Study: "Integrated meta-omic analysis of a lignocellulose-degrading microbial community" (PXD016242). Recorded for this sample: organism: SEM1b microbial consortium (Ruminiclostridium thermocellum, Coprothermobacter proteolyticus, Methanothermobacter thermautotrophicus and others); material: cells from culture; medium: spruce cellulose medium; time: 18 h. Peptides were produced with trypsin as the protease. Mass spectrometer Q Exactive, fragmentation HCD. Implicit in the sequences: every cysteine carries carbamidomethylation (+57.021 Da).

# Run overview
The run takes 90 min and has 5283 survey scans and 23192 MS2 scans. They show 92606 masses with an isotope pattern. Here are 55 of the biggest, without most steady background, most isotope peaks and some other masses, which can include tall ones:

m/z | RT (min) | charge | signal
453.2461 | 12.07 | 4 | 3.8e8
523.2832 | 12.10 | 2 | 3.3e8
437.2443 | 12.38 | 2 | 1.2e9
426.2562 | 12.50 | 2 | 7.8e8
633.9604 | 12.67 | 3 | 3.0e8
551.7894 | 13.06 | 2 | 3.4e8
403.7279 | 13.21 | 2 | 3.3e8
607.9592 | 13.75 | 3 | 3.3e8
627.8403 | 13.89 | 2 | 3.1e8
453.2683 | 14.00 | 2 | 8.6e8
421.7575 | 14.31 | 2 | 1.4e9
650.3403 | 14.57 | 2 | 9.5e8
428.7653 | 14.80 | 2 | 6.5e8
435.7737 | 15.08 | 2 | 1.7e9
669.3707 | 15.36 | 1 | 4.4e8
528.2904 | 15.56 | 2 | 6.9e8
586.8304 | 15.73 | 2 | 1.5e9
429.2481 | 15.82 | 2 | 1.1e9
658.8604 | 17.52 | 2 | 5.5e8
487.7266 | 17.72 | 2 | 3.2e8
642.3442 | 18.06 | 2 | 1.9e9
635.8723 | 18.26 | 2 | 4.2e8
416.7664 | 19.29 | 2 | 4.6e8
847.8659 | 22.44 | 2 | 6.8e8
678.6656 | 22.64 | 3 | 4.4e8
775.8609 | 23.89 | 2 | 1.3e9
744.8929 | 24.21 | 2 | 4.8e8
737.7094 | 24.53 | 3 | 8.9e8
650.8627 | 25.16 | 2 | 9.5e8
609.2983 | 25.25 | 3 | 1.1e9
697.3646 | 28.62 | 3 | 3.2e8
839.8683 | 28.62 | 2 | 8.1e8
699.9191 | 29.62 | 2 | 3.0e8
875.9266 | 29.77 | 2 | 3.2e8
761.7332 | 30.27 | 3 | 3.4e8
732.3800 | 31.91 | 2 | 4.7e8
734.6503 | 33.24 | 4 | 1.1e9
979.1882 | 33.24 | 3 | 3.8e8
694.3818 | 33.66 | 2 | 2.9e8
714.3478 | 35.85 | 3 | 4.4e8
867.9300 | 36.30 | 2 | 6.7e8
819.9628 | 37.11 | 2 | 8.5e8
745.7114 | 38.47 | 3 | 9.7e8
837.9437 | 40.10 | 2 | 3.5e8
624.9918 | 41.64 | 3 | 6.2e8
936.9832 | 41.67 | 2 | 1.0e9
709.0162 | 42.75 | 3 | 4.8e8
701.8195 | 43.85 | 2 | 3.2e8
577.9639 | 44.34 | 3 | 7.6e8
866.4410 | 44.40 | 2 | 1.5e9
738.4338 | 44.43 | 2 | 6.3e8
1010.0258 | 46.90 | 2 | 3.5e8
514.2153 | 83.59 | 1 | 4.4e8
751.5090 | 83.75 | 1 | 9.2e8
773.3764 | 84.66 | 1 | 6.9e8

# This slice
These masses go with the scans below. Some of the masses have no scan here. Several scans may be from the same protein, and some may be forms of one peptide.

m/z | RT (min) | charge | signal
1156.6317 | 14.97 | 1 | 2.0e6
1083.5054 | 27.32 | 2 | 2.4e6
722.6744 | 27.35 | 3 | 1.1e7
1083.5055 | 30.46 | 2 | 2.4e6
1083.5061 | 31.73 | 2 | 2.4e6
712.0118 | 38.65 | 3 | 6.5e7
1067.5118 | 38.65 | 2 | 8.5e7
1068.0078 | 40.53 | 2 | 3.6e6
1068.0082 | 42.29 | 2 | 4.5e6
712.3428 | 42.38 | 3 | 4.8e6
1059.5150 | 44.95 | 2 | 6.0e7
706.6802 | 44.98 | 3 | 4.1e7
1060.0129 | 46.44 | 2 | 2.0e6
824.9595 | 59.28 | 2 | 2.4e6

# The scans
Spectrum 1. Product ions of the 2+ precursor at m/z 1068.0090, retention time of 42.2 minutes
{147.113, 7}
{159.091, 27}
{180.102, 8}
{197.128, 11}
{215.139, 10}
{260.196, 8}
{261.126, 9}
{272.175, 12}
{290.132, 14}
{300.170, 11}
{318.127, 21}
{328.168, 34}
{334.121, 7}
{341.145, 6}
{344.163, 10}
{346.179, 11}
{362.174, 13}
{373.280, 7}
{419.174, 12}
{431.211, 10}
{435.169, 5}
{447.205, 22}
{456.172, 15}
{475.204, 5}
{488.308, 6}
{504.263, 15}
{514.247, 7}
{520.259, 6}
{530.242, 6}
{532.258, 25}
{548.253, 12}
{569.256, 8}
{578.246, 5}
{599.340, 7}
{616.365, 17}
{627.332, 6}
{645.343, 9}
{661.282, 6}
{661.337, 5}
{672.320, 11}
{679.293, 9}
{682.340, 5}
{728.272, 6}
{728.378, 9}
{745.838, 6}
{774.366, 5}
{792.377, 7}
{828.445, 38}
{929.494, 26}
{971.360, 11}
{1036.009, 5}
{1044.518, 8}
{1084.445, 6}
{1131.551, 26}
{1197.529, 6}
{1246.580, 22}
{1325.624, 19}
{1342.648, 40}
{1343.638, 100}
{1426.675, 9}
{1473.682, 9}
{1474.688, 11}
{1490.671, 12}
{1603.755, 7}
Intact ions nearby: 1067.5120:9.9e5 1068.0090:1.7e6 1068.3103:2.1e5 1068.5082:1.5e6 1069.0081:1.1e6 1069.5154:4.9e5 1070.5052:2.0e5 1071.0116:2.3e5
Fragment matches: 147.113 (y1), 159.091 (imm. W), 197.128 (b2-H2O), 215.139 (b2), 260.196 (y2), 261.126 (internal-IM[Oxidation]), 272.175 (internal-WI-CO), 290.132 (internal-MW-CO), 300.170 (internal-WI), 318.127 (internal-MW), 328.168 (b3-H2O), 341.145 (internal-PDQ), 346.179 (b3), 373.280 (y3), 419.174 (internal-TMW), 431.211 (internal-MWI), 447.205 (internal-WIM[Oxidation]), 456.172 (internal-PDQD), 488.308 (y4), 504.263 (a4), 514.247 (b4-H2O), 532.258 (b4), 569.256 (internal-PDQDL), 578.246 (internal-MWIM[Oxidation]), 599.340 (y5-NH3), 616.365 (y5), 627.332 (b5-H2O), 645.343 (b5), 672.320 (y12 2+), 682.340 (internal-PDQDLL), 728.378 (b6-CH4SO), 745.838 (y13 2+), 774.366 (b6-H2O), 792.377 (b6), 828.445 (y7), 929.494 (y8), 1036.009 (prec-CH4SO 2+), 1044.518 (y9), 1131.551 (y10), 1246.580 (y11), 1325.624 (y12-H2O), 1343.638 (y12), 1426.675 (y13-CH4SO), 1490.671 (y13), 1603.755 (y14)
Call: LTMWIM[Oxidation]PN[Deamidated]SDTPDQDLLK (0.99)
From: Extracellular solute-binding protein family 1 (Cthe_1020, A3DE73, Acetivibrio thermocellus)

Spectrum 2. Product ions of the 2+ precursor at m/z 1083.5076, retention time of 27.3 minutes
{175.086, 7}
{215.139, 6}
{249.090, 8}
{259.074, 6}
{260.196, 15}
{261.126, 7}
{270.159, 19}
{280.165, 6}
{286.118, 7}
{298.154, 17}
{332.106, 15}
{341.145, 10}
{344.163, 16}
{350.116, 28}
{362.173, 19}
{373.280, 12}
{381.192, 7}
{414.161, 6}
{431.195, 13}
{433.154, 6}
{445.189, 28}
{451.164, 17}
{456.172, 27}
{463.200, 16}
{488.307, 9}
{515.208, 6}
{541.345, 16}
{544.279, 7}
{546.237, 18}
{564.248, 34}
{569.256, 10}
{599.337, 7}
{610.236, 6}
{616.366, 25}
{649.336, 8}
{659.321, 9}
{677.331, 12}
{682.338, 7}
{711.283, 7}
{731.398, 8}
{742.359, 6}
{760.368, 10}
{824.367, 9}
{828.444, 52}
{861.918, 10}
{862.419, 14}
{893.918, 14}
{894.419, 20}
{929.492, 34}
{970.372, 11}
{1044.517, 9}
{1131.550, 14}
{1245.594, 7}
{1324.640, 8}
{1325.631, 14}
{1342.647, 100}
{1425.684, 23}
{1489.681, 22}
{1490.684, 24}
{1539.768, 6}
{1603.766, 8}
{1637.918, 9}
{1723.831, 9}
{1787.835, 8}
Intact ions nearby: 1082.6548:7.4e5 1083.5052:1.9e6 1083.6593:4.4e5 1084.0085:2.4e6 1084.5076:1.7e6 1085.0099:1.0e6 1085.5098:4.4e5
Against scan 1, the neutral mass is about 31.00 Da heavier. The peaks in common include scan 1's y2, y3, y4, y5, y7, y8, y9 and y10.
Fragment matches: 215.139 (b2), 260.196 (y2), 261.126 (internal-IM[Oxidation]), 341.145 (internal-PDQ), 350.116 (internal-MW[Dioxidation]), 373.280 (y3), 414.161 (internal-PNSD), 433.154 (internal-TMW[Dioxidation]-H2O), 451.164 (internal-TMW[Dioxidation]), 456.172 (internal-PDQD), 463.200 (internal-MW[Dioxidation]I), 488.307 (y4), 515.208 (internal-PNSDT), 546.237 (b4-H2O), 564.248 (b4), 569.256 (internal-PDQDL), 599.337 (y5-NH3), 610.236 (internal-MW[Dioxidation]IM[Oxidation]), 616.366 (y5), 649.336 (a5), 659.321 (b5-H2O), 677.331 (b5), 682.338 (internal-PDQDLL), 731.398 (y6), 760.368 (b6-CH4SO), 824.367 (b6), 828.444 (y7), 929.492 (y8), 1044.517 (y9), 1131.550 (y10), 1245.594 (y11), 1324.640 (y12-H2O), 1325.631 (y12-NH3), 1342.647 (y12), 1425.684 (y13-CH4SO), 1489.681 (y13), 1490.684 (y13 13C)
Call: LTMW[Dioxidation]IM[Oxidation]PNSDTPDQDLLK (0.55); LTM[Dioxidation]WIM[Oxidation]PNSDTPDQDLLK (0.30)
Localization is not certain.
From: Extracellular solute-binding protein family 1 (Cthe_1020, A3DE73, Acetivibrio thermocellus)

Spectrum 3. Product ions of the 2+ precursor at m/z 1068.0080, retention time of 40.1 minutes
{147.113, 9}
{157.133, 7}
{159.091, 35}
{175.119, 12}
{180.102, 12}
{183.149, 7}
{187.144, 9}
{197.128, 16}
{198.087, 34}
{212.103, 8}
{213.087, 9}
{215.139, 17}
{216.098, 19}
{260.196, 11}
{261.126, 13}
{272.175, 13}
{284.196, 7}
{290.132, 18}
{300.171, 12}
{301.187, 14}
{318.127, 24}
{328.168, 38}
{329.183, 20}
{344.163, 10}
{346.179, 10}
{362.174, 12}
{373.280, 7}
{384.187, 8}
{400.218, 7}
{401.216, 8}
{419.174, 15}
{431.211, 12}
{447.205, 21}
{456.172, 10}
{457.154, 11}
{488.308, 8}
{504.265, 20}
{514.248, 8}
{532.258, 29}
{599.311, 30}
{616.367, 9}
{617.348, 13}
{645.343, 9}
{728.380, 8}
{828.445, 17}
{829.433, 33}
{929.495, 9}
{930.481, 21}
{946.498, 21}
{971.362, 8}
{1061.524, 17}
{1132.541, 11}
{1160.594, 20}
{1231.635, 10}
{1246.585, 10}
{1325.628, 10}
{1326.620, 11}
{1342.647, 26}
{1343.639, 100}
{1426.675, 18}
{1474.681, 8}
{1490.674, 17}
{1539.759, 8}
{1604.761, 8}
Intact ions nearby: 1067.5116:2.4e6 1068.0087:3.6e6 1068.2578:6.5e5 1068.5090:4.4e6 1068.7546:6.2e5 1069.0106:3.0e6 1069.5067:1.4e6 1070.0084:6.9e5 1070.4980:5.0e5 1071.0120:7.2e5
Same precursor as scan 1, but 2 min earlier. A modification may sit on another residue here, which would move the fragments between the two sites. Shared peaks include that scan's b5, y1, y2, y3, y4, y11, y12 and y13.
Fragment matches: 147.113 (y1), 159.091 (imm. W), 187.144 (a2), 197.128 (b2-H2O), 212.103 (internal-PN), 213.087 (internal-PD), 215.139 (b2), 260.196 (y2), 261.126 (internal-IM[Oxidation]), 272.175 (internal-WI-CO), 290.132 (internal-MW-CO), 300.171 (internal-WI), 318.127 (internal-MW), 328.168 (b3-H2O), 346.179 (b3), 373.280 (y3), 419.174 (internal-TMW), 431.211 (internal-MWI), 447.205 (internal-WIM[Oxidation]), 457.154 (internal-PDQ[Deamidated]D), 488.308 (y4), 504.265 (a4), 514.248 (b4-H2O), 532.258 (b4), 617.348 (y5), 645.343 (b5), 728.380 (b6-CH4SO), 829.433 (y7), 930.481 (y8), 1132.541 (y10), 1246.585 (y11), 1325.628 (y12-H2O), 1326.620 (y12-H2O 13C), 1343.639 (y12), 1426.675 (y13-CH4SO), 1490.674 (y13), 1539.759 (y14-CH4SO)
Call: LTMWIM[Oxidation]PNSDTPDQ[Deamidated]DLLK (0.80)
From: Extracellular solute-binding protein family 1 (Cthe_1020, A3DE73, Acetivibrio thermocellus), if the peptide is right

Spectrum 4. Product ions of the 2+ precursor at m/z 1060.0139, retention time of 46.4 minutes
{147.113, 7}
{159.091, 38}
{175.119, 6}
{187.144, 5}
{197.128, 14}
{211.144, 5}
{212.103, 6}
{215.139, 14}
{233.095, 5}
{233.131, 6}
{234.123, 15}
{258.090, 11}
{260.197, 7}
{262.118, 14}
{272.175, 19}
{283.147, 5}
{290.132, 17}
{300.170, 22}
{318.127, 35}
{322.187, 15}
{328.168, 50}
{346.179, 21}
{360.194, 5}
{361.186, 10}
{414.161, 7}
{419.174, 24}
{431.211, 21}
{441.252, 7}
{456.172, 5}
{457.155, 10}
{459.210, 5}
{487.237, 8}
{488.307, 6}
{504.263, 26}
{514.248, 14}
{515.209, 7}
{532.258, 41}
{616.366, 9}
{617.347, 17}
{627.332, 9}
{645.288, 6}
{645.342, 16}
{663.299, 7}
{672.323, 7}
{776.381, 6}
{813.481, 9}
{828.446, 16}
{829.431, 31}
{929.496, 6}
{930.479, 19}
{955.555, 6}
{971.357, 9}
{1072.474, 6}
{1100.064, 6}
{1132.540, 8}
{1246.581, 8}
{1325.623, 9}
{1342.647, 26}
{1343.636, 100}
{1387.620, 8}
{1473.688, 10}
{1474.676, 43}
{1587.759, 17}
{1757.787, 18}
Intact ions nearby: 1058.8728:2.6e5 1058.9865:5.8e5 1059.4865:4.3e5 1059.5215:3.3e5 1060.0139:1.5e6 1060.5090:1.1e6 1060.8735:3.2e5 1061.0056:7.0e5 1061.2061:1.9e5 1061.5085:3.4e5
Relative to scan 1, this peptide measures about 15.99 Da lighter. The peaks in common include scan 1's b4, b5, y1, y2, y4, y11, y12 and y12 2+. Moved by the same mass: scan 1's b6 to 776.381, y13 to 1474.676, y14 to 1587.759.
Fragment matches: 147.113 (y1), 159.091 (imm. W), 187.144 (a2), 197.128 (b2-H2O), 212.103 (internal-PN), 215.139 (b2), 233.095 (internal-TM), 260.197 (y2), 272.175 (internal-WI-CO), 290.132 (internal-MW-CO), 300.170 (internal-WI), 318.127 (internal-MW), 328.168 (b3-H2O), 346.179 (b3), 414.161 (internal-PNSD), 419.174 (internal-TMW), 431.211 (internal-MWI), 457.155 (internal-PDQ[Deamidated]D), 488.307 (y4), 504.263 (a4), 514.248 (b4-H2O), 515.209 (internal-PNSDT), 532.258 (b4), 617.347 (y5), 627.332 (b5-H2O), 645.342 (b5), 672.323 (y12 2+), 776.381 (b6), 829.431 (y7), 930.479 (y8), 1132.540 (y10), 1246.581 (y11), 1325.623 (y12-H2O), 1343.636 (y12), 1474.676 (y13), 1587.759 (y14)
Call: LTMWIMPNSDTPDQ[Deamidated]DLLK (0.90)
From: Extracellular solute-binding protein family 1 (Cthe_1020, A3DE73, Acetivibrio thermocellus)

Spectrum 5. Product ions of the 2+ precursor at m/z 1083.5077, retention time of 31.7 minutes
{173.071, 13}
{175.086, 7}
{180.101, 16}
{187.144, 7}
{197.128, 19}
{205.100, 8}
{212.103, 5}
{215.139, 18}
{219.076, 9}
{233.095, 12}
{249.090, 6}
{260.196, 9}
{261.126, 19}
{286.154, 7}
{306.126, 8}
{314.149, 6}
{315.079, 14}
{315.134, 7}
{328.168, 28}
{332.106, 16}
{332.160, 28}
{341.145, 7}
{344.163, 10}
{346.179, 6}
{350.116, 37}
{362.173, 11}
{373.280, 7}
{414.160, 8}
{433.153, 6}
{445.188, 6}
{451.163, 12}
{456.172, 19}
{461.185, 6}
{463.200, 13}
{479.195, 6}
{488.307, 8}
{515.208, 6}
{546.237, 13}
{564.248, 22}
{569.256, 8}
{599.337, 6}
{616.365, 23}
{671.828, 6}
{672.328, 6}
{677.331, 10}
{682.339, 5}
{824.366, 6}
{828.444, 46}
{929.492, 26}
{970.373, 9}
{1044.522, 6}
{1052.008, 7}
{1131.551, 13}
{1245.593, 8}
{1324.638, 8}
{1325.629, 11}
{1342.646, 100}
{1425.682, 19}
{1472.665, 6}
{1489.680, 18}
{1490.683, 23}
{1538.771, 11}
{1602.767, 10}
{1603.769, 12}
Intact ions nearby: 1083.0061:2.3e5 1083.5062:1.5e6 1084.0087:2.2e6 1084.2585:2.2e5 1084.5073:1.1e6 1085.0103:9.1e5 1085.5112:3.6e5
Against scan 1, the neutral mass is about 31.00 Da heavier. Shared peaks include that scan's y2, y3, y4, y5, y7, y8, y9 and y10.
Fragment matches: 187.144 (a2), 197.128 (b2-H2O), 205.100 (internal-TM-CO), 212.103 (internal-PN), 215.139 (b2), 233.095 (internal-TM), 260.196 (y2), 261.126 (internal-IM[Oxidation]), 328.168 (b3-H2O), 332.160 (internal-W[Dioxidation]I), 341.145 (internal-PDQ), 346.179 (b3), 350.116 (internal-MW[Dioxidation]), 373.280 (y3), 414.160 (internal-PNSD), 433.153 (internal-TMW[Dioxidation]-H2O), 451.163 (internal-TMW[Dioxidation]), 456.172 (internal-PDQD), 463.200 (internal-MW[Dioxidation]I), 479.195 (internal-W[Dioxidation]IM[Oxidation]), 488.307 (y4), 515.208 (internal-PNSDT), 546.237 (b4-H2O), 564.248 (b4), 569.256 (internal-PDQDL), 599.337 (y5-NH3), 616.365 (y5), 671.828 (y12 2+), 672.328 (y12 2+ 13C), 677.331 (b5), 682.339 (internal-PDQDLL), 824.366 (b6), 828.444 (y7), 929.492 (y8), 1044.522 (y9), 1131.551 (y10), 1245.593 (y11), 1324.638 (y12-H2O), 1325.629 (y12-NH3), 1342.646 (y12), 1425.682 (y13-CH4SO), 1472.665 (y13-NH3), 1489.680 (y13), 1490.683 (y13 13C), 1538.771 (y14-CH4SO), 1602.767 (y14), 1603.769 (y14 13C)
Call: LTMW[Dioxidation]IM[Oxidation]PNSDTPDQDLLK (0.90)
From: Extracellular solute-binding protein family 1 (Cthe_1020, A3DE73, Acetivibrio thermocellus)

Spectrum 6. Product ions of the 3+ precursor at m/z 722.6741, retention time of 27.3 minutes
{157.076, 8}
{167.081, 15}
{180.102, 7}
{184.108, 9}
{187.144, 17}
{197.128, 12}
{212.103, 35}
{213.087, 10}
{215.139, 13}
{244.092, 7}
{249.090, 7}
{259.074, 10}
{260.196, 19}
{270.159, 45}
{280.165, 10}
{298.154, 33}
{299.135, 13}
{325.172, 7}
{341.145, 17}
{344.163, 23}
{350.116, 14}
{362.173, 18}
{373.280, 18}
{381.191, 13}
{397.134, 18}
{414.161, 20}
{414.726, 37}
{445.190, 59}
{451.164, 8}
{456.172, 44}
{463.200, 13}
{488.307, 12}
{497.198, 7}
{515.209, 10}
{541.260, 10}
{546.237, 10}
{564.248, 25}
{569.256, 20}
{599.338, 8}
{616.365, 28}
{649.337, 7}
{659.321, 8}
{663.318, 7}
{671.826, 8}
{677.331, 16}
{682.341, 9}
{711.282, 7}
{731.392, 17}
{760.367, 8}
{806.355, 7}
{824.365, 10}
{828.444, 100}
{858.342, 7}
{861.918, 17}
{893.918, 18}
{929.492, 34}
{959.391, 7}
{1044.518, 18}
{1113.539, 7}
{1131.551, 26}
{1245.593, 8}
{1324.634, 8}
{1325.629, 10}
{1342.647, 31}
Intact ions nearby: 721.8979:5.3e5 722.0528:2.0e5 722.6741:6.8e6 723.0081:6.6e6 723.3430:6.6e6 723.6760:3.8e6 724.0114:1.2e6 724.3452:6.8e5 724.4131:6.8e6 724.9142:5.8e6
The same neutral mass as scan 5, in a different charge state, but 4 min earlier. Shared peaks include scan 5's y5, y7, y8, y9, y10, y11, y12 and y12 2+.
Fragment matches: 184.108 (internal-PN-CO), 187.144 (y3 2+), 197.128 (b2-H2O), 212.103 (internal-PN), 213.087 (internal-PD), 215.139 (b2), 244.092 (internal-DQ), 260.196 (y2), 299.135 (internal-PNS), 341.145 (internal-PDQ), 350.116 (internal-MW[Dioxidation]), 373.280 (y3), 414.161 (internal-PNSD), 414.726 (y7 2+), 451.164 (internal-TMW[Dioxidation]), 456.172 (internal-PDQD), 463.200 (internal-MW[Dioxidation]I), 488.307 (y4), 515.209 (internal-PNSDT), 546.237 (b4-H2O), 564.248 (b4), 569.256 (internal-PDQDL), 599.338 (y5-NH3), 616.365 (y5), 649.337 (a5), 659.321 (b5-H2O), 663.318 (y12-NH3 2+), 671.826 (y12 2+), 677.331 (b5), 682.341 (internal-PDQDLL), 731.392 (y6), 760.367 (b6-CH4SO), 806.355 (b6-H2O), 824.365 (b6), 828.444 (y7), 929.492 (y8), 1044.518 (y9), 1113.539 (y10-H2O), 1131.551 (y10), 1245.593 (y11), 1324.634 (y12-H2O), 1325.629 (y12-NH3), 1342.647 (y12)
Call: LTMW[Dioxidation]IM[Oxidation]PNSDTPDQDLLK (0.65); LTM[Dioxidation]WIM[Oxidation]PNSDTPDQDLLK (0.25)
Localization is not certain.
From: Extracellular solute-binding protein family 1 (Cthe_1020, A3DE73, Acetivibrio thermocellus)

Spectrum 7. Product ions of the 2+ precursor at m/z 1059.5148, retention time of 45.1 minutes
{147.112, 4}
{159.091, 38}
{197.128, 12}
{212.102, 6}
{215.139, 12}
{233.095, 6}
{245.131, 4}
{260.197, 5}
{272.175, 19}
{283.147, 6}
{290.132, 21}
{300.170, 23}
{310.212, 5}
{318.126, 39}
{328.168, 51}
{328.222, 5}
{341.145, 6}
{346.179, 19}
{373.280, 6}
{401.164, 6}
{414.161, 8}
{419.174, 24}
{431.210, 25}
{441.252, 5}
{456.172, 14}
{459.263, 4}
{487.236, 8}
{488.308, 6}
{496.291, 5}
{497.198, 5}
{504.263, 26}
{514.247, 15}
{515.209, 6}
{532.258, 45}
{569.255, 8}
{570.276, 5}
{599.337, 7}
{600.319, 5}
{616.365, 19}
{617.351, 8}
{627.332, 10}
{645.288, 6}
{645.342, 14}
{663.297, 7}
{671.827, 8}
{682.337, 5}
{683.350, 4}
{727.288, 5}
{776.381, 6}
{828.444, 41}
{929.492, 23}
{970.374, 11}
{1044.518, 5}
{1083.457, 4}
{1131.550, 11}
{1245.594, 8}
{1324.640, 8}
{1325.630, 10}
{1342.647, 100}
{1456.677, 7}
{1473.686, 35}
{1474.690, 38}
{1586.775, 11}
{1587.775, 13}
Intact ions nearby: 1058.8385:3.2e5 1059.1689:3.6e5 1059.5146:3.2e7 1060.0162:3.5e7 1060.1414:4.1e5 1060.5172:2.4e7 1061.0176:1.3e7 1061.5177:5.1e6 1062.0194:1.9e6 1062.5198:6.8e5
Relative to scan 4, the neutral mass is about 1.00 Da lighter. Recurring here: scan 4's b2, b3, b4, b5, b6, y1, y2 and y4. Moved by the same mass: that scan's y7 to 828.444, y8 to 929.492, y10 to 1131.550, y11 to 1245.594, y12 to 1342.647.
Fragment matches: 147.112 (y1), 159.091 (imm. W), 197.128 (b2-H2O), 212.102 (internal-PN), 215.139 (b2), 233.095 (internal-TM), 245.131 (internal-IM), 260.197 (y2), 272.175 (internal-WI-CO), 290.132 (internal-MW-CO), 300.170 (internal-WI), 318.126 (internal-MW), 328.168 (b3-H2O), 341.145 (internal-PDQ), 346.179 (b3), 373.280 (y3), 401.164 (internal-SDTP), 414.161 (internal-PNSD), 419.174 (internal-TMW), 431.210 (internal-MWI), 456.172 (internal-PDQD), 488.308 (y4), 504.263 (a4), 514.247 (b4-H2O), 515.209 (internal-PNSDT), 532.258 (b4), 569.255 (internal-PDQDL), 599.337 (y5-NH3), 616.365 (y5), 617.351 (a5), 627.332 (b5-H2O), 645.342 (b5), 671.827 (y12 2+), 682.337 (internal-PDQDLL), 776.381 (b6), 828.444 (y7), 929.492 (y8), 1044.518 (y9), 1131.550 (y10), 1245.594 (y11), 1324.640 (y12-H2O), 1325.630 (y12-NH3), 1342.647 (y12), 1473.686 (y13), 1474.690 (y13 13C), 1586.775 (y14), 1587.775 (y14 13C)
Call: LTMWIMPNSDTPDQDLLK (0.99)
From: Extracellular solute-binding protein family 1 (Cthe_1020, A3DE73, Acetivibrio thermocellus)

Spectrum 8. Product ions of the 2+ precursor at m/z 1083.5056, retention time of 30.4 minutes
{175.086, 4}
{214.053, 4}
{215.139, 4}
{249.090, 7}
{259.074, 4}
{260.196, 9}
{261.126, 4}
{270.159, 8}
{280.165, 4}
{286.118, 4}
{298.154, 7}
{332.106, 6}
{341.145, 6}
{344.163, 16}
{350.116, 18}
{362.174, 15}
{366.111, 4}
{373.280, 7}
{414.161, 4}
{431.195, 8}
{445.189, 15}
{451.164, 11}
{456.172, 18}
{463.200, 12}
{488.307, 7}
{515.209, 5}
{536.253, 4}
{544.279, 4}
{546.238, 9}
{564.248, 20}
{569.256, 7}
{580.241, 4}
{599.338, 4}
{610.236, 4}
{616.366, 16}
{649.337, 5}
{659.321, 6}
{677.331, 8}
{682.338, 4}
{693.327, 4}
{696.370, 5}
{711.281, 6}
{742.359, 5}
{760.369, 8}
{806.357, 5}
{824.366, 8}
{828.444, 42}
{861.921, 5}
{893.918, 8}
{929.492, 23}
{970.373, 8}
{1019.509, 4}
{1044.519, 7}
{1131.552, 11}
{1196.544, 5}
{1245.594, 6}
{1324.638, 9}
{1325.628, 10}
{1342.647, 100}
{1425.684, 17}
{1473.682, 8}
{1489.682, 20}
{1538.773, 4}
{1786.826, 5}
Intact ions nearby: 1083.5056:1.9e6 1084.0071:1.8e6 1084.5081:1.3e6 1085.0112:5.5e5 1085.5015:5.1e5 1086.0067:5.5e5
Fragment matches: 215.139 (b2), 260.196 (y2), 261.126 (internal-IM[Oxidation]), 341.145 (internal-PDQ), 350.116 (internal-MW[Dioxidation]), 373.280 (y3), 414.161 (internal-PNSD), 451.164 (internal-TMW[Dioxidation]), 456.172 (internal-PDQD), 463.200 (internal-MW[Dioxidation]I), 488.307 (y4), 515.209 (internal-PNSDT), 536.253 (a4), 546.238 (b4-H2O), 564.248 (b4), 569.256 (internal-PDQDL), 599.338 (y5-NH3), 610.236 (internal-MW[Dioxidation]IM[Oxidation]), 616.366 (y5), 649.337 (a5), 659.321 (b5-H2O), 677.331 (b5), 682.338 (internal-PDQDLL), 760.369 (b6-CH4SO), 806.357 (b6-H2O), 824.366 (b6), 828.444 (y7), 929.492 (y8), 1044.519 (y9), 1131.552 (y10), 1245.594 (y11), 1324.638 (y12-H2O), 1325.628 (y12-NH3), 1342.647 (y12), 1425.684 (y13-CH4SO), 1489.682 (y13), 1538.773 (y14-CH4SO)
Call: LTMW[Dioxidation]IM[Oxidation]PNSDTPDQDLLK (0.45); LTM[Oxidation]W[Dioxidation]IMPNSDTPDQDLLK (0.45)
Localization is not certain.
From: Extracellular solute-binding protein family 1 (Cthe_1020, A3DE73, Acetivibrio thermocellus)

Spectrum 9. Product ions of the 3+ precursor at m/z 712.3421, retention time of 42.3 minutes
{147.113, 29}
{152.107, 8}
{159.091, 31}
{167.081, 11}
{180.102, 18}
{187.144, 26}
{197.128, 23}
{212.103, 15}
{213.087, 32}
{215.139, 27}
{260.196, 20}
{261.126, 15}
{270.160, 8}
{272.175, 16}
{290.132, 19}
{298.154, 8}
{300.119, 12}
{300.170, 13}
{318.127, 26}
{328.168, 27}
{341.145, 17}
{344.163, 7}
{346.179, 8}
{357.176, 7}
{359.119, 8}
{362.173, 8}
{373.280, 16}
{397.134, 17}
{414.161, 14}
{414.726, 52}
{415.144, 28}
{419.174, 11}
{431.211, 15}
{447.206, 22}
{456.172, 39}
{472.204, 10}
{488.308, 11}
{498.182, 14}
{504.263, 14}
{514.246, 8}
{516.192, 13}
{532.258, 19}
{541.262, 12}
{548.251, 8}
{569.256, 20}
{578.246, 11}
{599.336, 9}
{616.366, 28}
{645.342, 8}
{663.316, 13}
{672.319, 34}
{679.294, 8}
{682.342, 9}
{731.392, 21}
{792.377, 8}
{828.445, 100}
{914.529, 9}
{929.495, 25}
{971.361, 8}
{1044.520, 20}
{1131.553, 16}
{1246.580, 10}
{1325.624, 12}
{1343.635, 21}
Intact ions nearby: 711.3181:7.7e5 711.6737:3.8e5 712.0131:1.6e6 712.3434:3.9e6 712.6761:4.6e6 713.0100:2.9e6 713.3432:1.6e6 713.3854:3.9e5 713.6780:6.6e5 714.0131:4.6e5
The same neutral mass as scan 1, at another charge and at about the same time. The peaks in common include scan 1's y5, y7, y8, y9, y10, y11, y12 and y12 2+.
Fragment matches: 147.113 (y1), 159.091 (imm. W), 187.144 (y3 2+), 197.128 (b2-H2O), 213.087 (internal-PN[Deamidated]), 215.139 (b2), 260.196 (y2), 261.126 (internal-IM[Oxidation]), 290.132 (internal-MW-CO), 300.119 (internal-PN[Deamidated]S), 300.170 (y5-NH3 2+), 318.127 (internal-MW), 328.168 (b3-H2O), 341.145 (internal-PDQ), 346.179 (b3), 357.176 (internal-QDL), 359.119 (internal-DQD), 373.280 (y3), 414.726 (y7 2+), 415.144 (internal-PN[Deamidated]SD), 419.174 (internal-TMW), 431.211 (internal-MWI), 447.206 (internal-WIM[Oxidation]), 456.172 (internal-PDQD), 472.204 (internal-DQDL), 488.308 (y4), 504.263 (a4), 514.246 (b4-H2O), 516.192 (internal-PN[Deamidated]SDT), 532.258 (b4), 569.256 (internal-PDQDL), 578.246 (internal-MWIM[Oxidation]), 599.336 (y5-NH3), 616.366 (y5), 645.342 (b5), 663.316 (y12-H2O 2+), 672.319 (y12 2+), 682.342 (internal-PDQDLL), 731.392 (y6), 792.377 (b6), 828.445 (y7), 929.495 (y8), 1044.520 (y9), 1131.553 (y10), 1246.580 (y11), 1325.624 (y12-H2O), 1343.635 (y12)
Call: LTMWIM[Oxidation]PN[Deamidated]SDTPDQDLLK (0.98)
From: Extracellular solute-binding protein family 1 (Cthe_1020, A3DE73, Acetivibrio thermocellus)

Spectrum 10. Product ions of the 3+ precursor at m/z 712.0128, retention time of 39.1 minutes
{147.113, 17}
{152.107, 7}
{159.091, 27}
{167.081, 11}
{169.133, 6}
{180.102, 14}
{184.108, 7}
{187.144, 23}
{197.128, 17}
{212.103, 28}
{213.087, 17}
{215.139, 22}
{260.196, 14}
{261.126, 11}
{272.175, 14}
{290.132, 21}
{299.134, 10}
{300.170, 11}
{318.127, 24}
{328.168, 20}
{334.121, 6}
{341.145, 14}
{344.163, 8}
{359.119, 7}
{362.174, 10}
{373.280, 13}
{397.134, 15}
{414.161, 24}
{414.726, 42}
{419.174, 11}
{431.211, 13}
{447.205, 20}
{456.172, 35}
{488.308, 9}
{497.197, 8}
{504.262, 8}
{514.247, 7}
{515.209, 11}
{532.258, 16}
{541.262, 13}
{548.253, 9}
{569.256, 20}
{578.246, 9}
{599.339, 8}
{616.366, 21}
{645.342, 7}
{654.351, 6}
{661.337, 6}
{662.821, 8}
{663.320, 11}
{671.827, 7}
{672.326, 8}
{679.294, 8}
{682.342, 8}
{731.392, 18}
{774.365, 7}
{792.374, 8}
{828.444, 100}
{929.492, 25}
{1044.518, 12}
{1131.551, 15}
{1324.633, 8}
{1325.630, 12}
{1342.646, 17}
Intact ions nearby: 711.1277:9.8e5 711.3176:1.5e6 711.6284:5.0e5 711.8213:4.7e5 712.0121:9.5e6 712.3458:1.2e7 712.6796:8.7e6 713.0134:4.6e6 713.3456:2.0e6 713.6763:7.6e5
Compared with scan 1, this peptide measures about 0.99 Da lighter. The peaks in common include scan 1's y2, y3, y4, y5, y7, y8, y9 and y10. Moved by the same mass, divided by the ion's charge: scan 1's y12 to 1342.646, y12 2+ to 671.827.
Fragment matches: 147.113 (y1), 159.091 (imm. W), 184.108 (internal-PN-CO), 187.144 (y3 2+), 197.128 (b2-H2O), 212.103 (internal-PN), 213.087 (internal-PD), 215.139 (b2), 260.196 (y2), 299.134 (internal-PNS), 300.170 (y5-NH3 2+), 334.121 (internal-M[Oxidation]W), 341.145 (internal-PDQ), 344.163 (b3-H2O), 359.119 (internal-DQD), 362.174 (b3), 373.280 (y3), 414.161 (internal-PNSD), 414.726 (y7 2+), 431.211 (internal-WIM), 447.205 (internal-M[Oxidation]WI), 456.172 (internal-PDQD), 488.308 (y4), 514.247 (y9-NH3 2+), 515.209 (internal-PNSDT), 548.253 (b4), 569.256 (internal-PDQDL), 578.246 (internal-M[Oxidation]WIM), 599.339 (y5-NH3), 616.366 (y5), 661.337 (b5), 662.821 (y12-H2O 2+), 663.320 (y12-NH3 2+), 671.827 (y12 2+), 672.326 (y12 2+ 13C), 682.342 (internal-PDQDLL), 731.392 (y6), 774.365 (b6-H2O), 792.374 (b6), 828.444 (y7), 929.492 (y8), 1044.518 (y9), 1131.551 (y10), 1324.633 (y12-H2O), 1325.630 (y12-NH3), 1342.646 (y12)
Call: LTM[Oxidation]WIMPNSDTPDQDLLK (0.70); LTMWIM[Oxidation]PNSDTPDQDLLK (0.30)
Localization is not certain.
From: Extracellular solute-binding protein family 1 (Cthe_1020, A3DE73, Acetivibrio thermocellus)

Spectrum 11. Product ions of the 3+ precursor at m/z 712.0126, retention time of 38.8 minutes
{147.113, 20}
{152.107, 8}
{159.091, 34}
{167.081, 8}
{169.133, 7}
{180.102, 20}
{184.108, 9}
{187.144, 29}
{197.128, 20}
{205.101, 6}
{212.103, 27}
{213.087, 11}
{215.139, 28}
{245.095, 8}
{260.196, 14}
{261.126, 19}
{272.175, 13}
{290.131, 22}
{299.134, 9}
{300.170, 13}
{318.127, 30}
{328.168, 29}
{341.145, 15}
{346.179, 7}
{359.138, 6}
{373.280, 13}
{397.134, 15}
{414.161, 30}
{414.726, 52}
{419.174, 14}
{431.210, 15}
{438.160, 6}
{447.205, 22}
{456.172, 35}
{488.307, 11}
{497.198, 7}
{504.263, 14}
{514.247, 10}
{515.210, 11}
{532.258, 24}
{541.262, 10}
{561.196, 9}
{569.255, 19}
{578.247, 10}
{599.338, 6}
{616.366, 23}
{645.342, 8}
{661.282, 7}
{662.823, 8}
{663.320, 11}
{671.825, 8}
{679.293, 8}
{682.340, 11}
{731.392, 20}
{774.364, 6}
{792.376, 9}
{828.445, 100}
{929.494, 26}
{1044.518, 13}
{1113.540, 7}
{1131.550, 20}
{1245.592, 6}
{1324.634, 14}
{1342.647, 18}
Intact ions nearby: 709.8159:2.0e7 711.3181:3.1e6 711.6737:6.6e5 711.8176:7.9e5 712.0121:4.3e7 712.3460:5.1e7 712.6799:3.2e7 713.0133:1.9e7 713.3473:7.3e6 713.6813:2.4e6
Compared with scan 1, the neutral mass is about 0.99 Da lighter. The peaks in common include that scan's y2, y3, y4, y5, y7, y8, y9 and y10. Moved by the same mass, divided by the ion's charge: that scan's y11 to 1245.592, y12 to 1342.647, y12 2+ to 671.825.
Fragment matches: 147.113 (y1), 159.091 (imm. W), 184.108 (internal-PN-CO), 187.144 (y3 2+), 197.128 (b2-H2O), 212.103 (internal-PN), 213.087 (internal-PD), 215.139 (b2), 245.095 (internal-M[Oxidation]P), 260.196 (y2), 261.126 (internal-IM[Oxidation]), 290.131 (internal-MW-CO), 299.134 (internal-PNS), 300.170 (y5-NH3 2+), 318.127 (internal-MW), 328.168 (b3-H2O), 341.145 (internal-PDQ), 346.179 (b3), 359.138 (internal-M[Oxidation]PN), 373.280 (y3), 414.161 (internal-PNSD), 414.726 (y7 2+), 419.174 (internal-TMW), 431.210 (internal-MWI), 447.205 (internal-WIM[Oxidation]), 456.172 (internal-PDQD), 488.307 (y4), 504.263 (a4), 514.247 (b4-H2O), 515.210 (internal-PNSDT), 532.258 (b4), 569.255 (internal-PDQDL), 578.247 (internal-MWIM[Oxidation]), 599.338 (y5-NH3), 616.366 (y5), 645.342 (b5), 662.823 (y12-H2O 2+), 663.320 (y12-NH3 2+), 671.825 (y12 2+), 682.340 (internal-PDQDLL), 731.392 (y6), 774.364 (b6-H2O), 792.376 (b6), 828.445 (y7), 929.494 (y8), 1044.518 (y9), 1113.540 (y10-H2O), 1131.550 (y10), 1245.592 (y11), 1324.634 (y12-H2O), 1342.647 (y12)
Call: LTMWIM[Oxidation]PNSDTPDQDLLK (0.99)
From: Extracellular solute-binding protein family 1 (Cthe_1020, A3DE73, Acetivibrio thermocellus)

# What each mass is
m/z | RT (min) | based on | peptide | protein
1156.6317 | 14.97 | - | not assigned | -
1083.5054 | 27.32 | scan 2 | LTMW[Dioxidation]IM[Oxidation]PNSDTPDQDLLK (site uncertain) | Extracellular solute-binding protein family 1 (A3DE73)
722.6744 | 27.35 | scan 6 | LTMW[Dioxidation]IM[Oxidation]PNSDTPDQDLLK (site uncertain) | Extracellular solute-binding protein family 1 (A3DE73)
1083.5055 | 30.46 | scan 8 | LTMW[Dioxidation]IM[Oxidation]PNSDTPDQDLLK (site uncertain) | Extracellular solute-binding protein family 1 (A3DE73)
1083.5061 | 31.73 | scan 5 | LTMW[Dioxidation]IM[Oxidation]PNSDTPDQDLLK | Extracellular solute-binding protein family 1 (A3DE73)
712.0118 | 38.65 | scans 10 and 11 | LTMWIM[Oxidation]PNSDTPDQDLLK | Extracellular solute-binding protein family 1 (A3DE73)
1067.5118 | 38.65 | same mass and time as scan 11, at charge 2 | LTMWIM[Oxidation]PNSDTPDQDLLK | Extracellular solute-binding protein family 1 (A3DE73)
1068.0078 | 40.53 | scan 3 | LTMWIM[Oxidation]PNSDTPDQ[Deamidated]DLLK (uncertain) | Extracellular solute-binding protein family 1 (A3DE73), if the peptide is right
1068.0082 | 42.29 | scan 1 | LTMWIM[Oxidation]PN[Deamidated]SDTPDQDLLK | Extracellular solute-binding protein family 1 (A3DE73)
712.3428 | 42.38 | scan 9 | LTMWIM[Oxidation]PN[Deamidated]SDTPDQDLLK | Extracellular solute-binding protein family 1 (A3DE73)
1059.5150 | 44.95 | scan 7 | LTMWIMPNSDTPDQDLLK | Extracellular solute-binding protein family 1 (A3DE73)
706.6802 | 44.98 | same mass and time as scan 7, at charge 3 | LTMWIMPNSDTPDQDLLK | Extracellular solute-binding protein family 1 (A3DE73)
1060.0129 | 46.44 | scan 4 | LTMWIMPNSDTPDQ[Deamidated]DLLK | Extracellular solute-binding protein family 1 (A3DE73)
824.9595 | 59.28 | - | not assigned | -